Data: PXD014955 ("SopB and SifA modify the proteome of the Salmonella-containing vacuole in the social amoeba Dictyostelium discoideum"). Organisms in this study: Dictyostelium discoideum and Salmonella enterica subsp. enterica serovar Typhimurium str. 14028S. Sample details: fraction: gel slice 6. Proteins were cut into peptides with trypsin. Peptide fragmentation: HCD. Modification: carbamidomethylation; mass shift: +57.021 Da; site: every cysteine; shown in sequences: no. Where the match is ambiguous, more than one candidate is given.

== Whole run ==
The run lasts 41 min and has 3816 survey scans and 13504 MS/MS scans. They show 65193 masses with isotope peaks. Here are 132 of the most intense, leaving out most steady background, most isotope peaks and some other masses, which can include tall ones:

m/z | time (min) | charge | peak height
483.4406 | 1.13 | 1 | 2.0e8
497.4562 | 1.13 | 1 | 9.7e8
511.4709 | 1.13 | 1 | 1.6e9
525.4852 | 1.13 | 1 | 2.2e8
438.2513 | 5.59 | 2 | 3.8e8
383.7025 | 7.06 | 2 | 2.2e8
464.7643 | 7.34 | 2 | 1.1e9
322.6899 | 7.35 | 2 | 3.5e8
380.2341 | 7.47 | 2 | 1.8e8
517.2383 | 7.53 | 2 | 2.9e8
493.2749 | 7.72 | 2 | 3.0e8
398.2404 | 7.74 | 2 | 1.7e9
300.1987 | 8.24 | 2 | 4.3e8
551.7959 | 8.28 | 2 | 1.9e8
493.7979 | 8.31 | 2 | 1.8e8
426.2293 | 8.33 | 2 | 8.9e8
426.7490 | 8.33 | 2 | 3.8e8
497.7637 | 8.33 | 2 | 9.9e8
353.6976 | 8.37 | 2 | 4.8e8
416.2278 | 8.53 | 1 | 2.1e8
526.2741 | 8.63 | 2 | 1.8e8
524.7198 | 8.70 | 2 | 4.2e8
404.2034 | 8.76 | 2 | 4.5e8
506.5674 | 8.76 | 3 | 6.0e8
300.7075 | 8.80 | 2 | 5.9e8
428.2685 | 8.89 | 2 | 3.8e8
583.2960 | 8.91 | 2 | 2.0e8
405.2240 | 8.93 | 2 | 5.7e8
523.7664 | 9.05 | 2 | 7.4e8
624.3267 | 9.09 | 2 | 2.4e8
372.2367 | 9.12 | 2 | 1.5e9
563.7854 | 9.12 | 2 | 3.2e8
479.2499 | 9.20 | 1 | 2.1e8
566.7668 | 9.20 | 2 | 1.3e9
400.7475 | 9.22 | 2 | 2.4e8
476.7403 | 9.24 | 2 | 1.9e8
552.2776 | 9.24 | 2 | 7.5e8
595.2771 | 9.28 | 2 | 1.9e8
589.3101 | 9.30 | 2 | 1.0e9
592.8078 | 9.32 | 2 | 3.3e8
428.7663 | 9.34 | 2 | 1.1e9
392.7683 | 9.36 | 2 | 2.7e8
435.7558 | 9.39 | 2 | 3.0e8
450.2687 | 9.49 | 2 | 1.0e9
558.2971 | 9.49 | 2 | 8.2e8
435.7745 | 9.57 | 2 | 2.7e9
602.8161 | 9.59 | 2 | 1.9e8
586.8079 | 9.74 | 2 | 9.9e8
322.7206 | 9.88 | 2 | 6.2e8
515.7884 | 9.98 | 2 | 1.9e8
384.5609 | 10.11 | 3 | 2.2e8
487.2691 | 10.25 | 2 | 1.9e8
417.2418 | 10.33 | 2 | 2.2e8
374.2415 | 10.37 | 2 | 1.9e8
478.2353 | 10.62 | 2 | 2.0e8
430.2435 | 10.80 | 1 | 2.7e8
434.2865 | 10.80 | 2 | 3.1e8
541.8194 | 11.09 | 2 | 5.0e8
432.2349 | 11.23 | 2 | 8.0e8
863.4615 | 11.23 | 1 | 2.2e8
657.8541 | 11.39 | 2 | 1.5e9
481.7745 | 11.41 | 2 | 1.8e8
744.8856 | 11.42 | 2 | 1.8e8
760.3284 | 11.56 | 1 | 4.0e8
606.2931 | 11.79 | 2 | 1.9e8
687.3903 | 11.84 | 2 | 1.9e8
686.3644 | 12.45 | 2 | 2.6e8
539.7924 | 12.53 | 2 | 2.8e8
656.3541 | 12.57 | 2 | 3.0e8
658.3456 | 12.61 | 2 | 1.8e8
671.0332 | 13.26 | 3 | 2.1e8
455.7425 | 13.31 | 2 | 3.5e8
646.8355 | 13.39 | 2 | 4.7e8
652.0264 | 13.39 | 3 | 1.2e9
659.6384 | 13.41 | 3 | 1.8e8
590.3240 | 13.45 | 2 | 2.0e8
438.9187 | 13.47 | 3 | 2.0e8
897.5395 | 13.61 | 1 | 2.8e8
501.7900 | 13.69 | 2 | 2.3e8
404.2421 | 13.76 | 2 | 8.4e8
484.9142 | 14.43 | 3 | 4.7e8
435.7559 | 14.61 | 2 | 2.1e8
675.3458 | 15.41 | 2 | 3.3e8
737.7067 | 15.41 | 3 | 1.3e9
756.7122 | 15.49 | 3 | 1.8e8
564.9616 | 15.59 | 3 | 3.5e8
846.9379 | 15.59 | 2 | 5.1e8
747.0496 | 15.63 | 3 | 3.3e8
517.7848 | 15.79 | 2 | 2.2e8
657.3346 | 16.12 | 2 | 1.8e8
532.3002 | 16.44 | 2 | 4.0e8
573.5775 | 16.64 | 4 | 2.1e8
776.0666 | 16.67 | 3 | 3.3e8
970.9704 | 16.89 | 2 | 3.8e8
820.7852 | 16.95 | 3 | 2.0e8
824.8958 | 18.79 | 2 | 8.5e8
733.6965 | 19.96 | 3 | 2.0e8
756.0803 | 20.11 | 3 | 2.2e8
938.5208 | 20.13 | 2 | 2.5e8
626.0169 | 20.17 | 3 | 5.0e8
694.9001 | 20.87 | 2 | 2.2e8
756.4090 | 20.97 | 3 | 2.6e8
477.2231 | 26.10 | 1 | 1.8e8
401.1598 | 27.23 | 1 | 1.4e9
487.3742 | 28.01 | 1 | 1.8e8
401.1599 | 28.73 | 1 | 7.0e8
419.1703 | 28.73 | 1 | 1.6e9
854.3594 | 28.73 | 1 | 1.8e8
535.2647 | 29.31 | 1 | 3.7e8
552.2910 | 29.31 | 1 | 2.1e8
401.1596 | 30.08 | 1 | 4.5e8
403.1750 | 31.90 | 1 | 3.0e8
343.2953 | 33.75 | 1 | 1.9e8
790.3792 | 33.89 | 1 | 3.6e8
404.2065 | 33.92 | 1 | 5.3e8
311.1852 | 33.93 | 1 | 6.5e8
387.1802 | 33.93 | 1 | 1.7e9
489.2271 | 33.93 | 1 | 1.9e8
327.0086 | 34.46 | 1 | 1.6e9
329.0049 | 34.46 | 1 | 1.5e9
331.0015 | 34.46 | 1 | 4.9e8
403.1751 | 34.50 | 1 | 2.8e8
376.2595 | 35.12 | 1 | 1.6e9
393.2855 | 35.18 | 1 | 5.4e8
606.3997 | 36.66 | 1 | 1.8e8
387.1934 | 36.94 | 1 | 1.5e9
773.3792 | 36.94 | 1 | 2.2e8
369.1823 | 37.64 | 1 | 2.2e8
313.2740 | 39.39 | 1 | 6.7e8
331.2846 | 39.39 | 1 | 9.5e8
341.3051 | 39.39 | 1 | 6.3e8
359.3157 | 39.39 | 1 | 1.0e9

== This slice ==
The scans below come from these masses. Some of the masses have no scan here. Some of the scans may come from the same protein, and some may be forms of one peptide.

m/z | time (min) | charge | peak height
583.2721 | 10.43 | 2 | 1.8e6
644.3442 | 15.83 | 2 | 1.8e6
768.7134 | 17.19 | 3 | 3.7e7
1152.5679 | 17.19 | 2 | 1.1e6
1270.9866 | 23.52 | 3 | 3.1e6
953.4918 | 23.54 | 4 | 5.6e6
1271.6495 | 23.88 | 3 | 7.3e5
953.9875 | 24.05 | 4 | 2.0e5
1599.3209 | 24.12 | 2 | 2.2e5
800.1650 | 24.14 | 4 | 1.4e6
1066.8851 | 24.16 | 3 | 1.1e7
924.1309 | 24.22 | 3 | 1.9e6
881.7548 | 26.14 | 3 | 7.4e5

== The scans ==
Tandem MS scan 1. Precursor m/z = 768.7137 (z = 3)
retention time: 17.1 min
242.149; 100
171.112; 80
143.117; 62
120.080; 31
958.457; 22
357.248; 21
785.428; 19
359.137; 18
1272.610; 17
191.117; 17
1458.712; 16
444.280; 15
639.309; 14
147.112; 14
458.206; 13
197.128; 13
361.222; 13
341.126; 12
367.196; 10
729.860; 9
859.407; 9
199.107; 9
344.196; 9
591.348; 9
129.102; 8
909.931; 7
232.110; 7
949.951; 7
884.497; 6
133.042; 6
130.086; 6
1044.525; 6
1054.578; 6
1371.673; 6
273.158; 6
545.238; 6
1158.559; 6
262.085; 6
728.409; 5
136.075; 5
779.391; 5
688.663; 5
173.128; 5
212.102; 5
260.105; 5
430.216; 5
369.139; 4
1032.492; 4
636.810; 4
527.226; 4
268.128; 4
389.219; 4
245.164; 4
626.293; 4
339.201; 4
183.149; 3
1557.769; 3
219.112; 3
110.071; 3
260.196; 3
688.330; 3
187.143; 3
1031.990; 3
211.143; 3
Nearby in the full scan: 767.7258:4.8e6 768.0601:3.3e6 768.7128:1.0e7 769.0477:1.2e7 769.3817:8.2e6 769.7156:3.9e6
Best candidate: GIAFPTCVSVNNCVGHFSPLK - 0.99
Source protein: Proliferation-associated protein A (prlA, Q1ZXG4)
Fragment ions: [(110.07, "immonium H"), (120.08, "immonium F"), (129.10, "y1-H2O"), (130.09, "y1-NH3"), (133.04, "immonium C(cam)"), (143.12, "a2"), (147.11, "y1"), (171.11, "b2"), (183.15, "PL-CO internal"), (191.12, "AF-CO internal"), (199.11, "PT internal"), (211.14, "PL internal"), (219.11, "AF internal"), (232.11, "CV-CO internal"), (242.15, "b3"), (260.11, "CV internal"), (260.20, "y2"), (262.09, "TC internal"), (341.13, "PTC-H2O internal"), (357.25, "y3"), (359.14, "PTC internal"), (361.22, "a4"), (389.22, "b4"), (444.28, "y4"), (458.21, "PTCV internal"), (545.24, "PTCVS internal"), (591.35, "y5"), (636.81, "y11++"), (688.33, "y18+++"), (688.66, "y18+++ 13C"), (728.41, "y6"), (729.86, "y13++"), (779.39, "y14++"), (785.43, "y7"), (859.41, "y15++"), (884.50, "y8"), (909.93, "y16++"), (949.95, "y17-NH3++"), (958.46, "y17++"), (1031.99, "y18++"), (1032.49, "y18++ 13C"), (1044.53, "y9"), (1158.56, "y10"), (1272.61, "y11"), (1371.67, "y12"), (1458.71, "y13"), (1557.77, "y14")]

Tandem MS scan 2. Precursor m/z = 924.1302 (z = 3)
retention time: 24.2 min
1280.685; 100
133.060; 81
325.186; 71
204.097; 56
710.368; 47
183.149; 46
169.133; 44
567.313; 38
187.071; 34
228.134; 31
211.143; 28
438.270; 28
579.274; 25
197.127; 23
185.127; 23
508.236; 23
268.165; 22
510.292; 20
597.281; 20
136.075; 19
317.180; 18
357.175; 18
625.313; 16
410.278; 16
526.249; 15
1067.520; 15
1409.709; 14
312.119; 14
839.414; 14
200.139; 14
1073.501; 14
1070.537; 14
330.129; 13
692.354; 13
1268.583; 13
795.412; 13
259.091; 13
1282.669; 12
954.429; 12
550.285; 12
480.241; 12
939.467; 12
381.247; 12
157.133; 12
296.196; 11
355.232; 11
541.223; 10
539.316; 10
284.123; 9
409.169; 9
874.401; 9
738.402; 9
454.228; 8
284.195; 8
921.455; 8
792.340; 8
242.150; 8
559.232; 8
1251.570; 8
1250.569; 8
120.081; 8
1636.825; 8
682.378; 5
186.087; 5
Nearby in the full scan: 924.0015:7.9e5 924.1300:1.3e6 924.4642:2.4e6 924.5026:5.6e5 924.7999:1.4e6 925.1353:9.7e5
Best candidate: EEAPVAIEDLSNPVVVDSYNAAGIIAN - 0.90
Source protein: Proliferation-associated protein A (prlA, Q1ZXG4)
Fragment ions: [(133.06, "y1"), (136.08, "immonium Y"), (186.09, "y2-H2O"), (187.07, "y2-NH3"), (204.10, "y2"), (242.15, "AGI internal"), (259.09, "b2"), (268.17, "APV internal"), (284.20, "VAI internal"), (296.20, "PVV internal"), (312.12, "b3-H2O"), (317.18, "y3"), (330.13, "b3"), (355.23, "AGII internal"), (381.25, "PVAI internal"), (409.17, "b4-H2O"), (508.24, "b5-H2O"), (510.29, "PVAIE internal"), (526.25, "b5"), (579.27, "b6-H2O"), (597.28, "b6"), (625.31, "PVAIED internal"), (682.38, "a7"), (692.35, "b7-H2O"), (710.37, "b7"), (839.41, "b8"), (954.43, "b9"), (1067.52, "b10"), (1251.57, "b12-NH3"), (1268.58, "b12")]

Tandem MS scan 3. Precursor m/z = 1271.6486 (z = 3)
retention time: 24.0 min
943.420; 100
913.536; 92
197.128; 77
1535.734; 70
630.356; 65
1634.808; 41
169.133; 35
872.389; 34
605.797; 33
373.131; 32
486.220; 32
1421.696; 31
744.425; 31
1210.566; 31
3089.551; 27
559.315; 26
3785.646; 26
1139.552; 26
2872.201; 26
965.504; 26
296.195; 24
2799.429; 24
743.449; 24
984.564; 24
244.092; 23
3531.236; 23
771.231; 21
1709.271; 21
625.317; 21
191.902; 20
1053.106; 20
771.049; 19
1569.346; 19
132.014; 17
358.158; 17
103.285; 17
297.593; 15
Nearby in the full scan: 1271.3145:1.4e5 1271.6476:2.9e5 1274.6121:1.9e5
Best candidate: DQEIKEEAPVAIEDLSNPVVVDSYN[+0.9840]AAGIIANNAIK at M+2 - 0.90
Source protein: Proliferation-associated protein A (prlA, Q1ZXG4)
Fragment ions: [(169.13, "PV-CO internal"), (197.13, "PV internal"), (244.09, "b2"), (296.20, "PVV internal"), (358.16, "IED internal"), (373.13, "b3"), (486.22, "b4"), (559.32, "y5"), (605.80, "b11++"), (625.32, "PVAIED internal"), (630.36, "y6"), (743.45, "y7"), (872.39, "b7"), (913.54, "y9"), (943.42, "b8"), (965.50, "y19++"), (984.56, "y10"), (1139.55, "b10"), (1210.57, "b11"), (1535.73, "y15"), (1634.81, "y16")]

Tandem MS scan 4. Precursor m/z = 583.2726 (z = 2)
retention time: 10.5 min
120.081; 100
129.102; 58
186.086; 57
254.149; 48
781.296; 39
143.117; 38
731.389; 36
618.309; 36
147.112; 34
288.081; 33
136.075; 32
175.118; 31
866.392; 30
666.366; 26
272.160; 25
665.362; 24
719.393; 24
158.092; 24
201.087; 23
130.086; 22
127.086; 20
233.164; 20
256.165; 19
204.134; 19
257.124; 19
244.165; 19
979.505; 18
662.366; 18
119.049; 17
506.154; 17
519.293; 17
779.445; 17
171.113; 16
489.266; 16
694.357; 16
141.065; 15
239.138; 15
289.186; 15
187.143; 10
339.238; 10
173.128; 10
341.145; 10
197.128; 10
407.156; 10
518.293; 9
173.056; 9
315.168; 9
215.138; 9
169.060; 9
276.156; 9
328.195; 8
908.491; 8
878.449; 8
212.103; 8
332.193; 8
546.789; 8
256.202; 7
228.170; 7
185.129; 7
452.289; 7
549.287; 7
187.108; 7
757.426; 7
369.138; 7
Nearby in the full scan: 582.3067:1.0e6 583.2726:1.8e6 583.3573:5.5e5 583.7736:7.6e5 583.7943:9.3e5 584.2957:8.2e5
Best candidate: GDDFIEAEAAK - 0.99
Source protein: Proliferation-associated protein A (prlA, Q1ZXG4)
Fragment ions: [(120.08, "immonium F"), (129.10, "y1-H2O"), (130.09, "y1-NH3"), (147.11, "y1"), (173.06, "b2"), (272.16, "y3-NH3"), (288.08, "b3"), (289.19, "y3"), (489.27, "y5"), (618.31, "y6"), (731.39, "y7"), (878.45, "y8")]

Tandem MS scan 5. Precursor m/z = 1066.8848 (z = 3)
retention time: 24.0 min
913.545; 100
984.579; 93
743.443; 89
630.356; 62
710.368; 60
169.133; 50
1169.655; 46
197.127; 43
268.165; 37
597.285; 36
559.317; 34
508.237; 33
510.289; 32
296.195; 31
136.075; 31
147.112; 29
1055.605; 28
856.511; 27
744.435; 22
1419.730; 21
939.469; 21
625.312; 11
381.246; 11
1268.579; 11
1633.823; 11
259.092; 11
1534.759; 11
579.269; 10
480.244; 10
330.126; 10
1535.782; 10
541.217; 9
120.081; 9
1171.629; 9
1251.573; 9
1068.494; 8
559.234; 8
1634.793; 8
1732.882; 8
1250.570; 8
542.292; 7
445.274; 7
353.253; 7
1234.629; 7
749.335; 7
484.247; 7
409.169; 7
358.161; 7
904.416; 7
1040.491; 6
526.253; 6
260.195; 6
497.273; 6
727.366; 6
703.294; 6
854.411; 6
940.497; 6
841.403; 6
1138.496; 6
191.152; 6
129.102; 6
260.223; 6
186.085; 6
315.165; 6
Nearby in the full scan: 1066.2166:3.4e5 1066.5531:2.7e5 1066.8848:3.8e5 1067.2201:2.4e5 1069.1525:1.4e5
Best candidate: EEAPVAIEDLSNPVVVDSYNAAGIIANNAIK at M+2 - 0.99
Source protein: Proliferation-associated protein A (prlA, Q1ZXG4)
Fragment ions: [(129.10, "y1-H2O"), (136.08, "immonium Y"), (147.11, "y1"), (169.13, "PV-CO internal"), (186.09, "NA internal"), (197.13, "PV internal"), (259.09, "b2"), (260.20, "y2"), (268.17, "APV internal"), (296.20, "PVV internal"), (315.17, "LSN internal"), (330.13, "b3"), (358.16, "IED internal"), (381.25, "PVAI internal"), (409.17, "b4-H2O"), (445.27, "y4"), (508.24, "b5-H2O"), (510.29, "PVAIE internal"), (526.25, "b5"), (542.29, "y5-NH3"), (559.32, "y5"), (579.27, "b6-H2O"), (597.29, "b6"), (625.31, "PVAIED internal"), (630.36, "y6"), (710.37, "b7"), (743.44, "y7"), (856.51, "y8"), (913.55, "y9"), (984.58, "y10"), (1055.61, "y11"), (1169.66, "y12"), (1250.57, "b12-H2O"), (1251.57, "b12-NH3"), (1268.58, "b12"), (1419.73, "y14"), (1534.76, "y15"), (1633.82, "y16"), (1732.88, "y17")]

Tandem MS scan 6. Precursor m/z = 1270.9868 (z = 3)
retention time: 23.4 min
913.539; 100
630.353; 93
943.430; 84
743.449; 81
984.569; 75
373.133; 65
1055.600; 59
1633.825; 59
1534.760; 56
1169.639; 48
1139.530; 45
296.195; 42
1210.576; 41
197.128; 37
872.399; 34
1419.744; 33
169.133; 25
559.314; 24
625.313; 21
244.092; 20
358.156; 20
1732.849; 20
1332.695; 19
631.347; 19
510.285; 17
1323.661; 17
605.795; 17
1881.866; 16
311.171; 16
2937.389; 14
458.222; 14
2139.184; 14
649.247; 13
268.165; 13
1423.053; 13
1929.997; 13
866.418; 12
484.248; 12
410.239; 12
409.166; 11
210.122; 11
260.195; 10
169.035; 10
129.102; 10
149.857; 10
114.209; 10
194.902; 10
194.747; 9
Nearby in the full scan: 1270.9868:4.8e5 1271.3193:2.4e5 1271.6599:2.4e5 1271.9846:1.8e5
Best candidate: DQEIKEEAPVAIEDLSNPVVVDSYNAAGIIANNAIK at M+1 - 0.90
Source protein: Proliferation-associated protein A (prlA, Q1ZXG4)
Fragment ions: [(129.10, "y1-H2O"), (169.13, "PV-CO internal"), (197.13, "PV internal"), (244.09, "b2"), (260.20, "y2"), (268.17, "APV internal"), (296.20, "PVV internal"), (311.17, "NPV internal"), (358.16, "IED internal"), (373.13, "b3"), (458.22, "KEEA internal"), (510.29, "PVAIE internal"), (559.31, "y5"), (605.80, "b11++"), (625.31, "PVAIED internal"), (630.35, "y6"), (743.45, "y7"), (872.40, "b7"), (913.54, "y9"), (943.43, "b8"), (984.57, "y10"), (1055.60, "y11"), (1139.53, "b10"), (1169.64, "y12"), (1210.58, "b11"), (1323.66, "b12"), (1332.70, "y13"), (1419.74, "y14"), (1534.76, "y15"), (1633.83, "y16"), (1881.87, "b17"), (2937.39, "b28-NH3")]

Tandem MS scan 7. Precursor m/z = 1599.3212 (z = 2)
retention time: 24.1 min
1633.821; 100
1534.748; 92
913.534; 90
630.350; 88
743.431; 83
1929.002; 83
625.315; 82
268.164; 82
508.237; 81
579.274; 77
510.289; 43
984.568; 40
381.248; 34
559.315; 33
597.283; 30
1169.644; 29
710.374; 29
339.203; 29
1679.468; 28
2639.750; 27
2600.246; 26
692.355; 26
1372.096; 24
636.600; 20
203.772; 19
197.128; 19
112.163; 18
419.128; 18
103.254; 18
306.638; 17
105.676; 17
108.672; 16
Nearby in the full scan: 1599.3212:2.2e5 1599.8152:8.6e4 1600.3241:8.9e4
Best candidate: EEAPVAIEDLSNPVVVDSYNAAGIIANNAIK at M+1 - 0.90
Source protein: Proliferation-associated protein A (prlA, Q1ZXG4)
Fragment ions: [(197.13, "PV internal"), (268.16, "APV internal"), (381.25, "PVAI internal"), (508.24, "b5-H2O"), (510.29, "PVAIE internal"), (559.32, "y5"), (579.27, "b6-H2O"), (597.28, "b6"), (625.32, "PVAIED internal"), (630.35, "y6"), (692.36, "b7-H2O"), (710.37, "b7"), (743.43, "y7"), (913.53, "y9"), (984.57, "y10"), (1169.64, "y12"), (1534.75, "y15"), (1633.82, "y16"), (1929.00, "y19")]

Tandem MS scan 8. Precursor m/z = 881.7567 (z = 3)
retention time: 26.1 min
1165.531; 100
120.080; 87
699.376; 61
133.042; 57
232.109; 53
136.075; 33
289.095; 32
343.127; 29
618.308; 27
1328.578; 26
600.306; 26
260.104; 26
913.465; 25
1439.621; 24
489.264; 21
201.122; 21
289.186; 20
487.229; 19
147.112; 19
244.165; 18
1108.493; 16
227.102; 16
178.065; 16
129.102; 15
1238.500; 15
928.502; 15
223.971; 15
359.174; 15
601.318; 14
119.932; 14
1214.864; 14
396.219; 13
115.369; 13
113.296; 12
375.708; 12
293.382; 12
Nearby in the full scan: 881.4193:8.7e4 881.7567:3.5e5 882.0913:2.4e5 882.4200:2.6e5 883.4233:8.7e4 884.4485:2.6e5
Best candidate: CVVGALVVDICQYGDDFIEAEAAK at M+1 - 0.99
Source protein: Proliferation-associated protein A (prlA, Q1ZXG4)
Fragment ions: [(120.08, "immonium F"), (129.10, "y1-H2O"), (133.04, "a1"), (136.08, "immonium Y"), (147.11, "y1"), (201.12, "y2-NH3"), (232.11, "a2"), (260.10, "b2"), (289.10, "CQ internal"), (289.19, "y3"), (359.17, "b3"), (487.23, "b5"), (489.26, "y5"), (600.31, "b6"), (618.31, "y6"), (699.38, "b7"), (913.47, "b9"), (1108.49, "y10"), (1165.53, "y11"), (1328.58, "y12"), (1439.62, "y13-NH3")]

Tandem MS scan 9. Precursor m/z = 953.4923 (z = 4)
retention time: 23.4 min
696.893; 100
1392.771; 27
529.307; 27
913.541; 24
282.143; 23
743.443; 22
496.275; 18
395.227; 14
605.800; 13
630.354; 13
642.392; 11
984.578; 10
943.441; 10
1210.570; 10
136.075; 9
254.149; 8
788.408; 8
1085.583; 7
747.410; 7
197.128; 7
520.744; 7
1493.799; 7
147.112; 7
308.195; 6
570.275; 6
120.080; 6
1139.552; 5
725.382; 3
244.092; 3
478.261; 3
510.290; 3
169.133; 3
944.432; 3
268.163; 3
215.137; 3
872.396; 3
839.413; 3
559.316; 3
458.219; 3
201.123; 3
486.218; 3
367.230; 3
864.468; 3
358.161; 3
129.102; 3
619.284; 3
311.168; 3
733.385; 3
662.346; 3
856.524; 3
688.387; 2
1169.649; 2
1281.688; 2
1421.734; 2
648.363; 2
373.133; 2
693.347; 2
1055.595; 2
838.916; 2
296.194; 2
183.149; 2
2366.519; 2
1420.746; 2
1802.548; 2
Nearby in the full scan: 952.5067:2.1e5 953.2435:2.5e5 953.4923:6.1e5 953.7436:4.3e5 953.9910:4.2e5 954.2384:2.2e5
Best candidate: DQEIKEEAPVAIEDLSNPVVVDSYNAAGIIANNAIK at M+1 - 0.90
Source protein: Proliferation-associated protein A (prlA, Q1ZXG4)
Fragment ions: [(129.10, "y1-H2O"), (136.08, "immonium Y"), (147.11, "y1"), (244.09, "b2"), (268.16, "APV internal"), (296.19, "PVV internal"), (311.17, "NPV internal"), (358.16, "IED internal"), (373.13, "b3"), (458.22, "a4"), (486.22, "b4"), (510.29, "PVAIE internal"), (520.74, "b9++"), (559.32, "y5"), (570.28, "b10++"), (605.80, "b11++"), (630.35, "y6"), (662.35, "b12++"), (743.44, "y7"), (856.52, "y8"), (872.40, "b7"), (913.54, "y9"), (943.44, "b8"), (984.58, "y10"), (1139.55, "b10"), (1169.65, "y12")]

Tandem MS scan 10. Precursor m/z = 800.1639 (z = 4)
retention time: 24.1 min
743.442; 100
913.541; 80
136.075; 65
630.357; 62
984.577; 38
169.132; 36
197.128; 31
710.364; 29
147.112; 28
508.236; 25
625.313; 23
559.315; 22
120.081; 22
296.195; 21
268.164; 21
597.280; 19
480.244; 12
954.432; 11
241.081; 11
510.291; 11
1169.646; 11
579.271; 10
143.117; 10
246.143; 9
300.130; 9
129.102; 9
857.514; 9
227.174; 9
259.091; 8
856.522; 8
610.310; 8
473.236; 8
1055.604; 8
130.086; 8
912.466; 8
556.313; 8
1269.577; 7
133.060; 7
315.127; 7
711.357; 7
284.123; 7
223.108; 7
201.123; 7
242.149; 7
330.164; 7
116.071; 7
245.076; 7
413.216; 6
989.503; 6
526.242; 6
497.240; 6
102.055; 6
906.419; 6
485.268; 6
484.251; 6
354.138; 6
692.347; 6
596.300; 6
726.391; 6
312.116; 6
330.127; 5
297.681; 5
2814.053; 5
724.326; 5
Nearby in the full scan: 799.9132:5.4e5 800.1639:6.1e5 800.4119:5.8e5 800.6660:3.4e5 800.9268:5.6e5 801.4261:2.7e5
Best candidate: EEAPVAIEDLSNPVVVDSYNAAGIIANNAIK at M+1 - 0.75 / EEAPVAIEDLSN[+0.9840]PVVVDSYNAAGIIANNAIK - 0.20
The extra dalton could be deamidation or an isotope peak.
Source protein: Proliferation-associated protein A (prlA, Q1ZXG4)
Fragment ions under the best match: [(102.06, "a1"), (129.10, "y1-H2O"), (130.09, "y1-NH3"), (136.08, "immonium Y"), (147.11, "y1"), (169.13, "PV-CO internal"), (197.13, "PV internal"), (201.12, "LS internal"), (227.17, "II internal"), (241.08, "b2-H2O"), (242.15, "AGI internal"), (245.08, "ED internal"), (259.09, "b2"), (268.16, "APV internal"), (296.20, "PVV internal"), (300.13, "ANN internal"), (312.12, "b3-H2O"), (330.13, "b3"), (508.24, "b5-H2O"), (510.29, "PVAIE internal"), (526.24, "b5"), (559.32, "y5"), (579.27, "b6-H2O"), (597.28, "b6"), (625.31, "PVAIED internal"), (630.36, "y6"), (692.35, "b7-H2O"), (710.36, "b7"), (743.44, "y7"), (856.52, "y8"), (913.54, "y9"), (954.43, "b9"), (984.58, "y10"), (1055.60, "y11"), (1169.65, "y12")]

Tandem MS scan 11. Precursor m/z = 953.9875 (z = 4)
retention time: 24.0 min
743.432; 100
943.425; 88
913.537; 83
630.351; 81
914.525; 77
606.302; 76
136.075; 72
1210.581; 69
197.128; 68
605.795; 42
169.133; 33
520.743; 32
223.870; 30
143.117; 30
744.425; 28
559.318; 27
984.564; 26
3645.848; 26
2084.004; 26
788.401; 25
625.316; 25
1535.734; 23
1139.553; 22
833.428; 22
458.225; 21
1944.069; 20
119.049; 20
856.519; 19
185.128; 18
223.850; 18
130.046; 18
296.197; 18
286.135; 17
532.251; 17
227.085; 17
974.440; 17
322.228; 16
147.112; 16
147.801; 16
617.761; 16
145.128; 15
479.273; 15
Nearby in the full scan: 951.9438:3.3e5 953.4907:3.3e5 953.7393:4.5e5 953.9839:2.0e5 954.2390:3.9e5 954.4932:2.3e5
Best candidate: DQEIKEEAPVAIEDLSNPVVVDSYN[+0.9840]AAGIIANNAIK at M+2 - 0.55 / DQEIKEEAPVAIEDLSN[+0.9840]PVVVDSYNAAGIIANNAIK at M+2 - 0.35
Source protein: Proliferation-associated protein A (prlA, Q1ZXG4)
Fragment ions under the best match: [(136.08, "immonium Y"), (147.11, "y1"), (169.13, "PV-CO internal"), (185.13, "AI internal"), (197.13, "PV internal"), (296.20, "PVV internal"), (520.74, "b9++"), (559.32, "y5"), (605.80, "b11++"), (606.30, "b11++ 13C"), (625.32, "PVAIED internal"), (630.35, "y6"), (743.43, "y7"), (856.52, "y8"), (913.54, "y9"), (943.43, "b8"), (984.56, "y10"), (1139.55, "b10"), (1210.58, "b11")]

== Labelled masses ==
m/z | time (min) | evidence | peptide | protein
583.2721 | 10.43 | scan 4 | GDDFIEAEAAK | prlA
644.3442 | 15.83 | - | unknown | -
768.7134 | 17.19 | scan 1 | GIAFPTCVSVNNCVGHFSPLK | prlA
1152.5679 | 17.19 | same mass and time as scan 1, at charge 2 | GIAFPTCVSVNNCVGHFSPLK | prlA
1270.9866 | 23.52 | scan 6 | DQEIKEEAPVAIEDLSNPVVVDSYNAAGIIANNAIK at M+1 | prlA
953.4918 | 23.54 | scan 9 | DQEIKEEAPVAIEDLSNPVVVDSYNAAGIIANNAIK at M+1 | prlA
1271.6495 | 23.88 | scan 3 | DQEIKEEAPVAIEDLSNPVVVDSYN[+0.9840]AAGIIANNAIK at M+2 | prlA
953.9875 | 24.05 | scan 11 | DQEIKEEAPVAIEDLSNPVVVDSYN[+0.9840]AAGIIANNAIK at M+2 (uncertain) | prlA
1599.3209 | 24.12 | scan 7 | EEAPVAIEDLSNPVVVDSYNAAGIIANNAIK at M+1 | prlA
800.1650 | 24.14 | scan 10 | EEAPVAIEDLSNPVVVDSYNAAGIIANNAIK at M+1 (uncertain) | prlA
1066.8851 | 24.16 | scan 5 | EEAPVAIEDLSNPVVVDSYNAAGIIANNAIK at M+2 | prlA
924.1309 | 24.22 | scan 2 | EEAPVAIEDLSNPVVVDSYNAAGIIAN | prlA
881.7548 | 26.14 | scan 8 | CVVGALVVDICQYGDDFIEAEAAK at M+1 | prlA

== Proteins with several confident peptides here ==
- Scans 1, 2, 3, 4, 5, 6, 7, 8, 9, 10 and 11: 6 peptides of Proliferation-associated protein A (prlA, Q1ZXG4). These scans cover residues 5-40, 46-69 and 80-100 of its 385 residues.